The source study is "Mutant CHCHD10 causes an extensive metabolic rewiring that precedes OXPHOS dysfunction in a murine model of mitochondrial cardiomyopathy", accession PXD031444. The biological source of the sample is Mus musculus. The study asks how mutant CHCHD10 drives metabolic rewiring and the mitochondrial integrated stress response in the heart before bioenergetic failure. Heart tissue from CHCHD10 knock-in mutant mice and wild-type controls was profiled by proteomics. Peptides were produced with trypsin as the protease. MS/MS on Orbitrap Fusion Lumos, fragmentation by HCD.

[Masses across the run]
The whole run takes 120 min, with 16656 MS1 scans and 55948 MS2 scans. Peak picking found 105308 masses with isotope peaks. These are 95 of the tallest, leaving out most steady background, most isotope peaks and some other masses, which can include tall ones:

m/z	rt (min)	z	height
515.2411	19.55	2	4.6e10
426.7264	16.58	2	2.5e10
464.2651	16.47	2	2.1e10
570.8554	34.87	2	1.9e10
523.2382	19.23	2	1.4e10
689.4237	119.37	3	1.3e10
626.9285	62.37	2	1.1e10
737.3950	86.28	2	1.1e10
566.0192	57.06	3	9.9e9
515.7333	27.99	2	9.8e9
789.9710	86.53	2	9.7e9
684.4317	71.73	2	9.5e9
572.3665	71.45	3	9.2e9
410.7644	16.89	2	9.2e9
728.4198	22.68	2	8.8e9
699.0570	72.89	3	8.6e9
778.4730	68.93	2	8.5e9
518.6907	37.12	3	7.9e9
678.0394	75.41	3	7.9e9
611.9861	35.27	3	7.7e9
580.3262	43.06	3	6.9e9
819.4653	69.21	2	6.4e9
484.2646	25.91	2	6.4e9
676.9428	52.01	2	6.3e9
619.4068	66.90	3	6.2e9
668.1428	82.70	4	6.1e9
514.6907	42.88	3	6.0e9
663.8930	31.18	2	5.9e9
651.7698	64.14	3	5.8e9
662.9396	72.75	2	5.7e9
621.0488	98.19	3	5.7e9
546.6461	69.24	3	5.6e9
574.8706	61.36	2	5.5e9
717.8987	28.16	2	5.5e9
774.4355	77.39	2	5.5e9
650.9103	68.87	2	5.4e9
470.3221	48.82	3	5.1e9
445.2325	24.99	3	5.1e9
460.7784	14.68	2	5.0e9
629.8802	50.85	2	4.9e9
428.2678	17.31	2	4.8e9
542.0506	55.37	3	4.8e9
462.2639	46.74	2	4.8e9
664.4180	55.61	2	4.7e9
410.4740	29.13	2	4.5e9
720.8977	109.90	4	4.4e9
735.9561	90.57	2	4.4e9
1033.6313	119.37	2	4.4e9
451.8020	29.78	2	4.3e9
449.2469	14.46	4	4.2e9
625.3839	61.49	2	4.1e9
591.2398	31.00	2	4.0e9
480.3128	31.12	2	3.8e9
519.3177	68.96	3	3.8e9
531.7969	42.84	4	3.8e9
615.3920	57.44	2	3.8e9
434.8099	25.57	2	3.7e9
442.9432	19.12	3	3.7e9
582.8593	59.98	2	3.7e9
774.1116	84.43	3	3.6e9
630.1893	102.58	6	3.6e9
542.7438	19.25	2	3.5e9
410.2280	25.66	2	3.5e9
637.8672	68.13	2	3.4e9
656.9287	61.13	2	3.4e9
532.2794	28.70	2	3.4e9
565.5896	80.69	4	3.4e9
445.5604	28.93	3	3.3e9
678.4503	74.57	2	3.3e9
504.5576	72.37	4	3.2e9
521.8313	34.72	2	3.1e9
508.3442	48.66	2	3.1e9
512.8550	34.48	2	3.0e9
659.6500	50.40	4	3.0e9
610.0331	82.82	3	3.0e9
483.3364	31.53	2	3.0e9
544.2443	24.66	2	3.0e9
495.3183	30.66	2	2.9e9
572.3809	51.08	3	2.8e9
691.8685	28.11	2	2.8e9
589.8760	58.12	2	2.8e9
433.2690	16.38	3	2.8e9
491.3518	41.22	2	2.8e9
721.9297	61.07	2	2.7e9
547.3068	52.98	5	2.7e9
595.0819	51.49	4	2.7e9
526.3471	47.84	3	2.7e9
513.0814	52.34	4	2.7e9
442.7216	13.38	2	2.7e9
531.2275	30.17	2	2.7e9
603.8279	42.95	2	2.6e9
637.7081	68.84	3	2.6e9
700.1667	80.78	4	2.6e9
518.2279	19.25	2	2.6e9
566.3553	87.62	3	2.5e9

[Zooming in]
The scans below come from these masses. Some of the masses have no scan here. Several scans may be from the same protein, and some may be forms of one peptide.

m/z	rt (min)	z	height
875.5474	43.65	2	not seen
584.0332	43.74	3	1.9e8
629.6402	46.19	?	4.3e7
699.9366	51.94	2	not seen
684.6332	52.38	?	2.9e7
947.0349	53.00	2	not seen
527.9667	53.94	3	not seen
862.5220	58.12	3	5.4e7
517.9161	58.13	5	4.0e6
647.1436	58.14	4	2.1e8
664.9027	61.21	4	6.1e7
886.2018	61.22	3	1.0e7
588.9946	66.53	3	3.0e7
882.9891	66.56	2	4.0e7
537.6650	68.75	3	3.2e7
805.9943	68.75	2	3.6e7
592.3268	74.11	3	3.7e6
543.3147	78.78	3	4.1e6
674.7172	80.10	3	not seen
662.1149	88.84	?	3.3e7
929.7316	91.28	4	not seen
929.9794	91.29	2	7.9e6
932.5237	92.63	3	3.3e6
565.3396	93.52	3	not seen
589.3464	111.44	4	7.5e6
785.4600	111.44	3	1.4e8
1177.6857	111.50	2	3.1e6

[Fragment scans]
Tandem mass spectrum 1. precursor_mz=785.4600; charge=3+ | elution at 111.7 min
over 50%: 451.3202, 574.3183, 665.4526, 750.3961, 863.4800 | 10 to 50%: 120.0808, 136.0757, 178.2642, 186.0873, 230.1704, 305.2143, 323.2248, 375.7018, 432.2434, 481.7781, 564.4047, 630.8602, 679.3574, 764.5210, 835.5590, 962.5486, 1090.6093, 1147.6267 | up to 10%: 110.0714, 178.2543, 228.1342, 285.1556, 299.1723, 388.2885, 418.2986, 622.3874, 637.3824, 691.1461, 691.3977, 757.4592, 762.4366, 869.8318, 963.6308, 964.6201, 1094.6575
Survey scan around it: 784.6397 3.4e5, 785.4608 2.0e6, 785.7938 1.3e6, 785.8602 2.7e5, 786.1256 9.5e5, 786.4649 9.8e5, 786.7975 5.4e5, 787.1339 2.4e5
Interpreted peaks:
451.3202	y(1)+
863.4800	b(6)+
750.3961	b(5)+
665.4526	y(3)+
962.5486	b(7)+
564.4047	y(2)+
764.5210	y(4)+
679.3574	b(4)+
835.5590	y(5)+
1147.6267	b(9)+
305.2143	tag ion
1090.6093	b(8)+
186.0873	internal QG
299.1723	internal QGL
228.1342	internal VQ
285.1556	internal VQG
1094.6575	y(8)+
Putative peptide: (+304.21)-STGEALVQGLMGAAVTLK(+304.21) [secure]
From: Ubiquinone biosynthesis protein COQ9, mitochondrial (Coq9, Q8K1Z0)

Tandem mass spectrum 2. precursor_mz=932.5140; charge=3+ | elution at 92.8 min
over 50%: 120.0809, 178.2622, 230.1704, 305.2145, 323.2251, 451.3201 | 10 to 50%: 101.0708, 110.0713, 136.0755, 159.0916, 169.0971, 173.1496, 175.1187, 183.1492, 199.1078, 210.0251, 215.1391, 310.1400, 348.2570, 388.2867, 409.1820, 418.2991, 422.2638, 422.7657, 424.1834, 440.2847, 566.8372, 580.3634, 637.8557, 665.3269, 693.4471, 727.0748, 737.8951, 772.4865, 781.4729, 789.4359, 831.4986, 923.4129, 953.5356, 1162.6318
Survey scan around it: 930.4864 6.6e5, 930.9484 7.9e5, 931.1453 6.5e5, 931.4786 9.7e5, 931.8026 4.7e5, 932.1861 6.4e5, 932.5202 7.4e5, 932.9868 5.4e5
Interpreted peaks: -
Putative peptide: unassigned

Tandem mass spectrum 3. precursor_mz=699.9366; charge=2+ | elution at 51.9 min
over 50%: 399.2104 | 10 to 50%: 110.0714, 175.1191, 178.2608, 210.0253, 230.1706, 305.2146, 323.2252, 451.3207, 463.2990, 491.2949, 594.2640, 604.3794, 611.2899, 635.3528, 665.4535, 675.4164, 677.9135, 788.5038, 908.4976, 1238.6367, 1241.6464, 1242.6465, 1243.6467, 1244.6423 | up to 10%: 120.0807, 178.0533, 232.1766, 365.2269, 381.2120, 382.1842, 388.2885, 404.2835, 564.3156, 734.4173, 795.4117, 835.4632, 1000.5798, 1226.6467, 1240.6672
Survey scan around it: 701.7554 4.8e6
Interpreted peaks:
451.3207	y(1)+
305.2146	tag ion
635.3528	b(4)+
665.4535	y(3)+
734.4173	b(5)+
564.3156	b(3)+
835.4632	b(6)+
Putative peptide: (+304.21)-MGAAVTLK(+304.21) [favoured]
From: Ubiquinone biosynthesis protein COQ9, mitochondrial (Coq9, Q8K1Z0), if the peptide is right

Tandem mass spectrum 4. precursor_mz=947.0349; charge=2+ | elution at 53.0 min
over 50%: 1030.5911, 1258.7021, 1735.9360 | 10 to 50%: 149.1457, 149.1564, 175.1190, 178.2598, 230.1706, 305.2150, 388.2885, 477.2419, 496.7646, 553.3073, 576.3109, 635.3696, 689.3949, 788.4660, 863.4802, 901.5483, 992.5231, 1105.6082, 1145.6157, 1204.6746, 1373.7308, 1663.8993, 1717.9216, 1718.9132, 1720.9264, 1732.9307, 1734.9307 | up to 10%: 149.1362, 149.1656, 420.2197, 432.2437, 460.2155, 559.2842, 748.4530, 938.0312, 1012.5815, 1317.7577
Interpreted peaks:
1030.5911	y(10)+
1258.7021	y(12)+
901.5483	y(9)+
635.3696	b(3)+
477.2419	y(5)+
992.5231	b(6)+
863.4802	b(5)+
1145.6157	y(11)+
175.1190	y(1)+
305.2150	tag ion
689.3949	y(7)+
1105.6082	b(7)+
1204.6746	b(8)+
1373.7308	y(13)+
788.4660	y(8)+
576.3109	y(6)+
553.3073	b(7)++
1317.7577	b(9)+
748.4530	b(4)+
460.2155	y(5)-NH3+
938.0312	parent-H2O++
1012.5815	y(10)-H2O+
559.2842	y(6)-NH3+
420.2197	y(4)+
Putative peptide: K(+304.21)SDIDEIVLVGGSTR [probable]; (+304.21)-KSDIDEIVLVGGSTR [outside chance]
From: Endoplasmic reticulum chaperone BiP (Hspa5, P20029)

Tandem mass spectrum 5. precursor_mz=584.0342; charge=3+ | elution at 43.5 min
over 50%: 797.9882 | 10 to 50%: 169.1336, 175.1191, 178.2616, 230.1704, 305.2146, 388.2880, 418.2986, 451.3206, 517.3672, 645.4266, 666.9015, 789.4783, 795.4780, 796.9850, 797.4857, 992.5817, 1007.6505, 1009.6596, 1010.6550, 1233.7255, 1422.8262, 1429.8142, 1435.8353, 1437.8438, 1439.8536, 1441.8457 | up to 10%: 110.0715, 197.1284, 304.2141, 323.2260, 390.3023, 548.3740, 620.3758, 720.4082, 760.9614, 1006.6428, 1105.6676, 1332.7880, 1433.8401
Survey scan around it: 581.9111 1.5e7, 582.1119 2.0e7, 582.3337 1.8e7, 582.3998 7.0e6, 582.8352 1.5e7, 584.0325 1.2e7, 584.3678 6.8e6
Interpreted peaks:
418.2986	b(1)+
305.2146	tag ion
645.4266	b(3)+
517.3672	b(2)+
175.1191	y(1)+
992.5817	y(6)+
666.9015	y(9)++
1233.7255	y(8)+
1105.6676	y(7)+
1332.7880	y(9)+
390.3023	a(1)+
304.2141	y(2)++
Putative peptide: (+304.21)-LVQLGQAEK(+304.21)R [secure]
From: Ubiquinone biosynthesis protein COQ9, mitochondrial (Coq9, Q8K1Z0)

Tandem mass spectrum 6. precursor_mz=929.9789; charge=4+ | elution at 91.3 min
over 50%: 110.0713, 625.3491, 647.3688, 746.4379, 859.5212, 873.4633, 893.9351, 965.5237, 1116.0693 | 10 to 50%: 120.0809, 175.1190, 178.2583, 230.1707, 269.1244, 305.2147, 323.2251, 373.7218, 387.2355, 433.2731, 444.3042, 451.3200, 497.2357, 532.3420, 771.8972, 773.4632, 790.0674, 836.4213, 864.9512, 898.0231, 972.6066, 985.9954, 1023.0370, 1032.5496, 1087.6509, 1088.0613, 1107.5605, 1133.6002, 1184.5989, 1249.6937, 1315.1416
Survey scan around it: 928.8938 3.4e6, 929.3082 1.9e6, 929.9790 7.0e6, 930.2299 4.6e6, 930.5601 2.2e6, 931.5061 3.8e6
Interpreted peaks:
746.4379	b(4)+
647.3688	b(3)+
873.4633	y(15)++
859.5212	b(5)+
1116.0693	y(20)++
110.0713	Imm-H
965.5237	y(17)++
625.3491	y(10)++
893.9351	b(13)++
175.1190	y(1)+
433.2731	b(1)+
497.2357	internal PNGLD
985.9954	b(15)++
972.6066	b(6)+
1184.5989	y(21)++
1023.0370	y(18)++
1249.6937	y(10)+
864.9512	y(15)-NH3++
532.3420	b(2)+
1133.6002	y(9)-NH3+
269.1244	internal PNG
1315.1416	y(23)++
1032.5496	y(8)-NH3+
305.2147	tag ion
771.8972	b(11)++
790.0674	y(21)+++
120.0809	Imm-F
836.4213	b(12)++
387.2355	y(6)++
773.4632	y(6)+
1107.5605	y(20)-NH3++
444.3042	y(3)+
Putative peptide: (+304.21)-QVDVLIDTC(+57.02)HGEDALPNGLDVTFEVTELRR selected as M+1 [secure]
From: Sorting and assembly machinery component 50 homolog (Samm50, Q8BGH2)

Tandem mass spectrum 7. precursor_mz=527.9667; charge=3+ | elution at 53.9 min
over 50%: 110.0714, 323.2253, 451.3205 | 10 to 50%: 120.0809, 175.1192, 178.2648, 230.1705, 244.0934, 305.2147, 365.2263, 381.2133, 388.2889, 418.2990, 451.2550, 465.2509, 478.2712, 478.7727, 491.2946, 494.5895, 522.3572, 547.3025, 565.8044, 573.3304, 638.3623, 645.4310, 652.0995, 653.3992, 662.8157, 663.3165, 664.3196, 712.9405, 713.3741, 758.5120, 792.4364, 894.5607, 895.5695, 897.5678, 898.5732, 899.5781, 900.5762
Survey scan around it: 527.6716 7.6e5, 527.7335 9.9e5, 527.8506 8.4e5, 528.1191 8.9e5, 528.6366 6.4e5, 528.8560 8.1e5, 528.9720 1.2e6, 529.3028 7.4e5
Interpreted peaks:
110.0714	Imm-H
451.3205	y(1)+
792.4364	b(4)+
305.2147	tag ion
522.3572	y(2)+
638.3623	b(2)+
653.3992	y(3)+
491.2946	b(1)+
120.0809	Imm-F
465.2509	b(5)++
Putative peptide: (+304.21)-WFPGHMAK(+304.21) [secure]
From: Mitochondrial ribosome-associated GTPase 1 (Mtg1, Q8R2R6)

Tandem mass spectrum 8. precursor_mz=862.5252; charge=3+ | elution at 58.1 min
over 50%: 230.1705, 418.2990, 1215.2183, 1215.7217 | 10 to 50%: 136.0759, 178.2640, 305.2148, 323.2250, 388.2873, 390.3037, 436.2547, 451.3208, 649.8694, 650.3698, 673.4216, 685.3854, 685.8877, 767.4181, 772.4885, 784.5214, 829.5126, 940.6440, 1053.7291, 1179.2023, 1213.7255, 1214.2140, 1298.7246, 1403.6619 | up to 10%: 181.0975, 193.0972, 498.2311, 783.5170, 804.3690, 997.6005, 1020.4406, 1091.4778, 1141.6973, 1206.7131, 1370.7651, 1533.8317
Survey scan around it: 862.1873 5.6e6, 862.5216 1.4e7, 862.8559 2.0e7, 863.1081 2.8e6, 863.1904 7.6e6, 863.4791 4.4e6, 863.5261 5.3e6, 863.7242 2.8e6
Interpreted peaks:
305.2148	tag ion
451.3208	y(1)+
136.0759	Imm-Y
940.6440	y(3)+
650.3698	b(6)++ iso1
436.2547	b(1)+
685.8877	b(7)++ iso1
649.8694	b(6)++
685.3854	b(7)++
1053.7291	y(4)+
1298.7246	b(6)+
997.6005	b(3)+
Putative peptide: (+304.21)-MK(+304.21)ETAEAYLGK(+304.21)K(+304.21) [secure]
From: Endoplasmic reticulum chaperone BiP (Hspa5, P20029)

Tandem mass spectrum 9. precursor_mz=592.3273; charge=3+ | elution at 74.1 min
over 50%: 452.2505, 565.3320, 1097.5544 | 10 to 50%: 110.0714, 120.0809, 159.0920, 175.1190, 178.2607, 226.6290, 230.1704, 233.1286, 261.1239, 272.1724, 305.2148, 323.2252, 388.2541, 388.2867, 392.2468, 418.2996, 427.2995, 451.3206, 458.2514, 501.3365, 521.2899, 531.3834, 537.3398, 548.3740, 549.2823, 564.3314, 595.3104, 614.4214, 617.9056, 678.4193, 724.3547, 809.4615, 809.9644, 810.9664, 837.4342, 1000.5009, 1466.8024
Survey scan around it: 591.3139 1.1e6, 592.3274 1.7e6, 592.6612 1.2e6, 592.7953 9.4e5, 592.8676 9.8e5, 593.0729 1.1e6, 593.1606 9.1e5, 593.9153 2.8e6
Interpreted peaks:
1097.5544	y(8)+
565.3320	b(2)+
452.2505	b(1)+
110.0714	Imm-H
305.2148	tag ion
837.4342	y(6)+
501.3365	b(2)-CH4SO+
595.3104	y(4)+
678.4193	b(3)+
724.3547	y(5)+
233.1286	internal PY-CO
537.3398	a(2)+
1000.5009	y(7)+
614.4214	b(3)-CH4SO+
272.1724	y(2)+
261.1239	internal PY
175.1190	y(1)+
458.2514	y(3)+
159.0920	Imm-W
549.2823	y(8)++
Putative peptide: (+304.21)-M(+15.99)LIPYIEHWPR [secure]
From: Ubiquinone biosynthesis protein COQ9, mitochondrial (Coq9, Q8K1Z0)

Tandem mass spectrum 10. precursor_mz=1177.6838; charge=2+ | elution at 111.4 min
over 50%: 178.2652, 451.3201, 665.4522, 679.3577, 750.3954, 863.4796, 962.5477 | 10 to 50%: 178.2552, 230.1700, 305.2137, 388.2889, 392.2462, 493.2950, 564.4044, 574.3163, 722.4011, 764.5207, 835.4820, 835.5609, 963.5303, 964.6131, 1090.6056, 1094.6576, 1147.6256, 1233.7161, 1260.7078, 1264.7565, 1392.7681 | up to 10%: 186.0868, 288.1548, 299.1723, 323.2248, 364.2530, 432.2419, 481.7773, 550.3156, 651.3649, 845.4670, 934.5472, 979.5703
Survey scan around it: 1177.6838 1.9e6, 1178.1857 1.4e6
The same neutral mass as scan 1, at another charge and at about the same time. Shared peaks include that scan's b(8)+, b(9)+, y(1)+, y(2)+, y(3)+, y(4)+, y(5)+ and y(8)+.
Interpreted peaks:
863.4796	b(6)+
750.3954	b(5)+
451.3201	y(1)+
679.3577	b(4)+
962.5477	b(7)+
665.4522	y(3)+
564.4044	y(2)+
392.2462	b(1)+
305.2137	tag ion
1090.6056	b(8)+
764.5207	y(4)+
835.5609	y(5)+
1147.6256	b(9)+
722.4011	a(5)+
835.4820	a(6)+
1264.7565	y(10)+
1094.6576	y(8)+
493.2950	b(2)+
1260.7078	b(10)+
651.3649	a(4)+
550.3156	b(3)+
934.5472	a(7)+
364.2530	a(1)+
845.4670	b(6)-H2O+
299.1723	internal QGL
186.0868	internal QG
Putative peptide: (+304.21)-STGEALVQGLMGAAVTLK(+304.21) [secure]
From: Ubiquinone biosynthesis protein COQ9, mitochondrial (Coq9, Q8K1Z0)

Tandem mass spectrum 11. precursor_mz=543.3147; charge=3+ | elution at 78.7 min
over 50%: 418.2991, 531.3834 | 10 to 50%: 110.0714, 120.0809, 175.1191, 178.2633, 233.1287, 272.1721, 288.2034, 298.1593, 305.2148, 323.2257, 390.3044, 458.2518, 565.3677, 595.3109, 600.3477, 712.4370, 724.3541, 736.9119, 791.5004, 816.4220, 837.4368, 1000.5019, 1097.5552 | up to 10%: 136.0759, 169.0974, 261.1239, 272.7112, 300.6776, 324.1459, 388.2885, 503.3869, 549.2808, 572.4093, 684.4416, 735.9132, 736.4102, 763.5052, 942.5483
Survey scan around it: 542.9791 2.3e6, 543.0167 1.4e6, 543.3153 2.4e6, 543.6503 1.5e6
Compared with scan 9, this peptide measures about 147.04 Da lighter. Shared peaks include scan 9's y(2)+, y(3)+, y(4)+, y(5)+, y(6)+, y(7)+, y(8)+ and y(8)++. Shifted by that mass: scan 9's b(2)+ to 418.2991 (b(1)+ here), b(3)+ to 531.3834 (b(2)+ here).
Interpreted peaks:
531.3834	b(2)+
418.2991	b(1)+
724.3541	y(5)+
595.3109	y(4)+
1097.5552	y(8)+
837.4368	y(6)+
791.5004	b(4)+
458.2518	y(3)+
110.0714	Imm-H
272.1721	y(2)+
1000.5019	y(7)+
175.1191	y(1)+
305.2148	tag ion
390.3044	a(1)+
298.1593	y(4)++
233.1287	internal PY-CO
763.5052	a(4)+
261.1239	internal PY
549.2808	y(8)++
503.3869	a(2)+
324.1459	internal HW
136.0759	Imm-Y
Putative peptide: (+304.21)-LIPYIEHWPR [secure]
From: Ubiquinone biosynthesis protein COQ9, mitochondrial (Coq9, Q8K1Z0)

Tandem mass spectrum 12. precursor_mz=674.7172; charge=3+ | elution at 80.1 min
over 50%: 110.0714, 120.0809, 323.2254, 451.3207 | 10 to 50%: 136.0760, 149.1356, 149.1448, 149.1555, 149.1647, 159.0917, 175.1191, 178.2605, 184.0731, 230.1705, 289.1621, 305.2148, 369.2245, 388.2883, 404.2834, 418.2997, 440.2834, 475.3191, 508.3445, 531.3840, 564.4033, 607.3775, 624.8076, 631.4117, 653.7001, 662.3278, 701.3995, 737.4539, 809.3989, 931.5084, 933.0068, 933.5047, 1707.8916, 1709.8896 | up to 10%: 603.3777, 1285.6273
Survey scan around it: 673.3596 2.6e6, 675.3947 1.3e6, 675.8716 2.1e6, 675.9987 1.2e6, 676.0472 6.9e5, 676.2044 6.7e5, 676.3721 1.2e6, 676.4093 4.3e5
Interpreted peaks:
120.0809	Imm-F
305.2148	tag ion
809.3989	y(6)+
175.1191	y(1)+
136.0760	Imm-Y
607.3775	b(5)++
737.4539	b(7)++
289.1621	y(2)+
662.3278	y(5)+
1285.6273	y(10)+
Putative peptide: (+304.21)-K(+304.21)YVVDFLMENR [secure]
From: Translation initiation factor eIF2B subunit gamma (Eif2b3, B1AUN2)

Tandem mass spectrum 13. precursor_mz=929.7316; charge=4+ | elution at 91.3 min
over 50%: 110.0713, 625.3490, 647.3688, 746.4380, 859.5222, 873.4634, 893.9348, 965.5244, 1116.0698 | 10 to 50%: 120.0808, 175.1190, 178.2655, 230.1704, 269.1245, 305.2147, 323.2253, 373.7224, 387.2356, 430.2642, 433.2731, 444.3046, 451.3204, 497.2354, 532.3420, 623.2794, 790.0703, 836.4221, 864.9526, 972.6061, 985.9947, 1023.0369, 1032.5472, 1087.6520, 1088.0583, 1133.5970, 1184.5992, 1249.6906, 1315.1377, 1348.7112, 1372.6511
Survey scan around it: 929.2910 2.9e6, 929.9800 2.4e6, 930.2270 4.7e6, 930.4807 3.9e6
Interpreted peaks:
746.4380	b(4)+
873.4634	y(15)++
647.3688	b(3)+
859.5222	b(5)+
1116.0698	y(20)++
965.5244	y(17)++
110.0713	Imm-H
625.3490	y(10)++
893.9348	b(13)++
175.1190	y(1)+
433.2731	b(1)+
985.9947	b(15)++
497.2354	internal PNGLD
972.6061	b(6)+
1184.5992	y(21)++
1023.0369	y(18)++
1249.6906	y(10)+
1315.1377	y(23)++
790.0703	y(21)+++
532.3420	b(2)+
1133.5970	y(9)-NH3+
269.1245	internal PNG
1032.5472	y(8)-NH3+
444.3046	y(3)+
864.9526	y(15)-NH3++
120.0808	Imm-F
836.4221	b(12)++
305.2147	tag ion
387.2356	y(6)++
1348.7112	b(9)+
1372.6511	y(24)++
Putative peptide: (+304.21)-QVDVLIDTC(+57.02)HGEDALPNGLDVTFEVTELRR [secure]
From: Sorting and assembly machinery component 50 homolog (Samm50, Q8BGH2)

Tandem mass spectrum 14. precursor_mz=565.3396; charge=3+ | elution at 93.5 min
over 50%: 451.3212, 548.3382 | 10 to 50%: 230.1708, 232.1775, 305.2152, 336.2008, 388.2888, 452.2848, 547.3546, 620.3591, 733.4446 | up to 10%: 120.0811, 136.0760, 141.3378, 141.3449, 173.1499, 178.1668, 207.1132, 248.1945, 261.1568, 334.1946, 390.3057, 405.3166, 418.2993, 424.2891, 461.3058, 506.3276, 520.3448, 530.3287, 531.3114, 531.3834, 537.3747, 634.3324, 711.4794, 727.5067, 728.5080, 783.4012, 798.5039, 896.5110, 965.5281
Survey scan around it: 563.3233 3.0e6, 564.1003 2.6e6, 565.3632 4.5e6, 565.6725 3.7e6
Interpreted peaks:
451.3212	y(1)+
305.2152	tag ion
620.3591	b(3)+
733.4446	b(4)+
136.0760	Imm-Y
120.0811	Imm-F
965.5281	b(6)-H2O+
896.5110	b(5)+
711.4794	y(3)+
798.5039	y(4)+
Putative peptide: (+304.21)-SLDIYSFIK(+304.21) [secure]
From: Translation initiation factor eIF2B subunit gamma (Eif2b3, B1AUN2)

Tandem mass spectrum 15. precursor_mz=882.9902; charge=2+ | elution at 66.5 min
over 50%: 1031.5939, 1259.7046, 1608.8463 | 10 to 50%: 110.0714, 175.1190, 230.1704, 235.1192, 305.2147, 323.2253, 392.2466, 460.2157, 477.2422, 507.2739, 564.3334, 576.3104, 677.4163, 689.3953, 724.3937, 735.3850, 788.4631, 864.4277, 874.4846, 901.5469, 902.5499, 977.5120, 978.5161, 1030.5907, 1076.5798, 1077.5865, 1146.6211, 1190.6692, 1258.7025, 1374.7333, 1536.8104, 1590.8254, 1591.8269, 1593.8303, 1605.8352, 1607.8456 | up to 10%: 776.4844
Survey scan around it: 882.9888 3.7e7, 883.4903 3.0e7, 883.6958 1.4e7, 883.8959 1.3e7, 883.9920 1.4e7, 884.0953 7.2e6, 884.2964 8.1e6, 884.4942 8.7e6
Relative to scan 4, this peptide measures about 128.09 Da lighter. Shared peaks include that scan's y(1)+, y(5)+, y(6)+, y(7)+, y(8)+, y(9)+, y(10)+ and y(12)+. Shifted by that mass: scan 4's b(3)+ to 507.2739 (b(2)+ here), b(5)+ to 735.3850 (b(4)+ here), b(6)+ to 864.4277 (b(5)+ here), b(7)+ to 977.5120 (b(6)+ here), b(8)+ to 1076.5798 (b(7)+ here).
Interpreted peaks:
1030.5907	y(10)+
864.4277	b(5)+
175.1190	y(1)+
507.2739	b(2)+
735.3850	b(4)+
978.5161	b(6)+ iso1
977.5120	b(6)+
477.2422	y(5)+
1077.5865	b(7)+ iso1
1258.7025	y(12)+
901.5469	y(9)+
305.2147	tag ion
1076.5798	b(7)+
689.3953	y(7)+
576.3104	y(6)+
392.2466	b(1)+
788.4631	y(8)+
460.2157	y(5)-NH3+
Putative peptide: (+304.21)-SDIDEIVLVGGSTR [secure]
From: Endoplasmic reticulum chaperone BiP (Hspa5, P20029)

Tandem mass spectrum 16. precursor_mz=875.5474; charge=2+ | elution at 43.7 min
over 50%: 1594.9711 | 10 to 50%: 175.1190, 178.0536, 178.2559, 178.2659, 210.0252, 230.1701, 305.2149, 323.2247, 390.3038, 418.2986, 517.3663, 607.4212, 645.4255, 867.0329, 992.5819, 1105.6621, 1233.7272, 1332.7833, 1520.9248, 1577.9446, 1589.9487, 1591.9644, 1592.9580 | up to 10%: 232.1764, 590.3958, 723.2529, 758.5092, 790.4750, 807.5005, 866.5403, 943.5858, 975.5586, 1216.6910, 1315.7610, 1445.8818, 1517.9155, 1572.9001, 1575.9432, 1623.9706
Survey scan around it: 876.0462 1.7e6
The same neutral mass as scan 5, in a different charge state and at about the same time. Shared peaks include scan 5's b(1)+, b(2)+, b(3)+, y(1)+, y(6)+, y(7)+, y(8)+ and y(9)+.
Interpreted peaks:
418.2986	b(1)+
1332.7833	y(9)+
607.4212	y(2)+
992.5819	y(6)+
1233.7272	y(8)+
645.4255	b(3)+
517.3663	b(2)+
867.0329	parent-NH3++
305.2149	tag ion
390.3038	a(1)+
1105.6621	y(7)+
175.1190	y(1)+
807.5005	y(4)+
758.5092	b(4)+
943.5858	b(6)+
975.5586	y(6)-NH3+
590.3958	y(2)-NH3+
1216.6910	y(8)-NH3+
866.5403	parent-H2O++
1315.7610	y(9)-NH3+
790.4750	y(4)-NH3+
Putative peptide: (+304.21)-LVQLGQAEK(+304.21)R [secure]
From: Ubiquinone biosynthesis protein COQ9, mitochondrial (Coq9, Q8K1Z0)

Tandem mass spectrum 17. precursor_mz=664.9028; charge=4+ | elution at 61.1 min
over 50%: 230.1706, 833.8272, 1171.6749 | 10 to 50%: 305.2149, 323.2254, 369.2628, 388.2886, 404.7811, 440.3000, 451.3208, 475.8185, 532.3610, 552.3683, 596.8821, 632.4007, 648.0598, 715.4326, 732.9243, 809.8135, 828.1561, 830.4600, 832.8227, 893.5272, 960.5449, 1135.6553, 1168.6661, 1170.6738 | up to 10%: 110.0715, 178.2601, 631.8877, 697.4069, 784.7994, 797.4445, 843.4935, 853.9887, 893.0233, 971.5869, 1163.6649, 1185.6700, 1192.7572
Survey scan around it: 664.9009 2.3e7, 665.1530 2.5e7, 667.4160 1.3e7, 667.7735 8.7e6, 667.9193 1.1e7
Interpreted peaks:
715.4326	y(3)+
451.3208	y(1)+
596.8821	b(6)++
632.4007	b(7)++
830.4600	y(4)+
552.3683	y(2)+
475.8185	b(4)++
305.2149	tag ion
440.3000	b(3)++
648.0598	b(10)+++
532.3610	b(5)++
404.7811	b(2)++
732.9243	y(7)++
369.2628	b(1)++
960.5449	y(12)++
853.9887	y(9)++
631.8877	y(5)++
697.4069	y(6)++
797.4445	y(8)++
971.5869	b(10)++
1192.7572	b(6)+
Putative peptide: (+304.21)-K(+304.21)AAALEAMK(+304.21)DYTK(+304.21) [secure]
From: Stress-induced-phosphoprotein 1 (Stip1, Q60864)

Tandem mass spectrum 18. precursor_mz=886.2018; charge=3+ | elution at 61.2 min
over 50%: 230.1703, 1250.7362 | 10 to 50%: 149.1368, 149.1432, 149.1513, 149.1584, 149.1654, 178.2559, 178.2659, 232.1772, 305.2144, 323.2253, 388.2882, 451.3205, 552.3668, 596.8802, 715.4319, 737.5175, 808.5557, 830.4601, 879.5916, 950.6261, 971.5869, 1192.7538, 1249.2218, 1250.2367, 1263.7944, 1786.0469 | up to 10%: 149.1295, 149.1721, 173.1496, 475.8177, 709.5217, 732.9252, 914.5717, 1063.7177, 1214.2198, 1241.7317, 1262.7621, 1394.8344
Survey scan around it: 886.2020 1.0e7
The same neutral mass as scan 17, at another charge and at about the same time. The peaks in common include scan 17's b(6)+, b(6)++, b(10)++, y(1)+, y(2)+, y(3)+, y(4)+ and y(7)++.
Interpreted peaks:
715.4319	y(3)+
737.5175	b(1)+
305.2144	tag ion
451.3205	y(1)+
879.5916	b(3)+
808.5557	b(2)+
830.4601	y(4)+
950.6261	b(4)+
1192.7538	b(6)+
971.5869	b(10)++
552.3668	y(2)+
1263.7944	b(7)+
596.8802	b(6)++
1063.7177	b(5)+
475.8177	b(4)++
709.5217	a(1)+
732.9252	y(7)++
1394.8344	b(8)+
1262.7621	y(5)+
Putative peptide: (+304.21)-K(+304.21)AAALEAMK(+304.21)DYTK(+304.21) [secure]
From: Stress-induced-phosphoprotein 1 (Stip1, Q60864)

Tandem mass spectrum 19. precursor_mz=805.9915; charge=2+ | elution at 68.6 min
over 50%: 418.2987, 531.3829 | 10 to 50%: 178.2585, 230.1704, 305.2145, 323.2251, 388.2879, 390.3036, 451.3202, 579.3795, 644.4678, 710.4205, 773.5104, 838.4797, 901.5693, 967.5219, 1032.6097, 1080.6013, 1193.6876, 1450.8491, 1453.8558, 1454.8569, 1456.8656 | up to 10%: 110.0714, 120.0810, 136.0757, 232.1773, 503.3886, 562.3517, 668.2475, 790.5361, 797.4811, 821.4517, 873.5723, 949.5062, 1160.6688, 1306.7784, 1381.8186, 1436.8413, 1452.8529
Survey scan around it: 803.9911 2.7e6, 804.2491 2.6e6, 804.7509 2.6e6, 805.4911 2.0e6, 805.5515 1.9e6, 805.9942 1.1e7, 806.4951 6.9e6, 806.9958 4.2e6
Interpreted peaks:
418.2987	b(1)+
531.3829	b(2)+
451.3202	y(1)+
305.2145	tag ion
773.5104	b(4)+
390.3036	a(1)+
901.5693	b(5)+
644.4678	b(3)+
710.4205	y(3)+
579.3795	y(2)+
967.5219	y(5)+
1080.6013	y(6)+
838.4797	y(4)+
1032.6097	b(6)+
1193.6876	y(7)+
1160.6688	b(7)+
821.4517	y(4)-NH3+
562.3517	y(2)-NH3+
503.3886	a(2)+
797.4811	parent-NH3++
873.5723	a(5)+
949.5062	y(5)-H2O+
Putative peptide: (+304.21)-LILEQMQK(+304.21) [secure]
From: Stress-induced-phosphoprotein 1 (Stip1, Q60864)

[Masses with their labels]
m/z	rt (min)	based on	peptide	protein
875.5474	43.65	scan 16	(+304.21)-LVQLGQAEK(+304.21)R	Coq9
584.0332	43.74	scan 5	(+304.21)-LVQLGQAEK(+304.21)R	Coq9
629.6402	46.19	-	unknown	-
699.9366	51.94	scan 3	(+304.21)-MGAAVTLK(+304.21) (uncertain)	Coq9, if the peptide is right
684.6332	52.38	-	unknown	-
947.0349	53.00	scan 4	K(+304.21)SDIDEIVLVGGSTR (site uncertain)	Hspa5
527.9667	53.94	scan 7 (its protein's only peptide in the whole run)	(+304.21)-WFPGHMAK(+304.21)	Mtg1 (rests on one peptide)
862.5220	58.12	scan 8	(+304.21)-MK(+304.21)ETAEAYLGK(+304.21)K(+304.21)	Hspa5
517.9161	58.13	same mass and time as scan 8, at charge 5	(+304.21)-MK(+304.21)ETAEAYLGK(+304.21)K(+304.21)	Hspa5
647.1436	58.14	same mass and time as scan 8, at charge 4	(+304.21)-MK(+304.21)ETAEAYLGK(+304.21)K(+304.21)	Hspa5
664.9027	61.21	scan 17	(+304.21)-K(+304.21)AAALEAMK(+304.21)DYTK(+304.21)	Stip1
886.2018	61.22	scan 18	(+304.21)-K(+304.21)AAALEAMK(+304.21)DYTK(+304.21)	Stip1
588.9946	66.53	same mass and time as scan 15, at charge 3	(+304.21)-SDIDEIVLVGGSTR	Hspa5
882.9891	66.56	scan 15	(+304.21)-SDIDEIVLVGGSTR	Hspa5
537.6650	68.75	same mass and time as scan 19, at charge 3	(+304.21)-LILEQMQK(+304.21)	Stip1
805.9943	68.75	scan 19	(+304.21)-LILEQMQK(+304.21)	Stip1
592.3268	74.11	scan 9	(+304.21)-M(+15.99)LIPYIEHWPR	Coq9
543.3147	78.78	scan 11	(+304.21)-LIPYIEHWPR	Coq9
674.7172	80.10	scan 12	(+304.21)-K(+304.21)YVVDFLMENR	Eif2b3
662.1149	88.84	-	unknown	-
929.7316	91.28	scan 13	(+304.21)-QVDVLIDTC(+57.02)HGEDALPNGLDVTFEVTELRR	Samm50
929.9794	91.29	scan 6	(+304.21)-QVDVLIDTC(+57.02)HGEDALPNGLDVTFEVTELRR selected as M+1	Samm50
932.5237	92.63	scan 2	unknown	-
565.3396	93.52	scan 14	(+304.21)-SLDIYSFIK(+304.21)	Eif2b3
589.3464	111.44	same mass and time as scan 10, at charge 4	(+304.21)-STGEALVQGLMGAAVTLK(+304.21)	Coq9
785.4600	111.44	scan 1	(+304.21)-STGEALVQGLMGAAVTLK(+304.21)	Coq9
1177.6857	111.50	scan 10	(+304.21)-STGEALVQGLMGAAVTLK(+304.21)	Coq9

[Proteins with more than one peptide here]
- Scans 1, 5, 9, 10, 11 and 16: 4 peptides of Ubiquinone biosynthesis protein COQ9, mitochondrial (Coq9, Q8K1Z0). These scans cover residues 162-171, 187-197 and 287-304 of its 313 residues. Scan 3 may belong here too.
- Scans 4, 8 and 15: 3 peptides of Endoplasmic reticulum chaperone BiP (Hspa5, P20029). These scans cover residues 154-165 and 354-368 of its 655 residues.
- Scans 12 and 14: 2 peptides of Translation initiation factor eIF2B subunit gamma (Eif2b3, B1AUN2). These scans cover residues 209-219 and 260-268 of its 452 residues.
- Scans 17, 18 and 19: 2 peptides of Stress-induced-phosphoprotein 1 (Stip1, Q60864). These scans cover residues 434-446 and 506-513 of its 543 residues.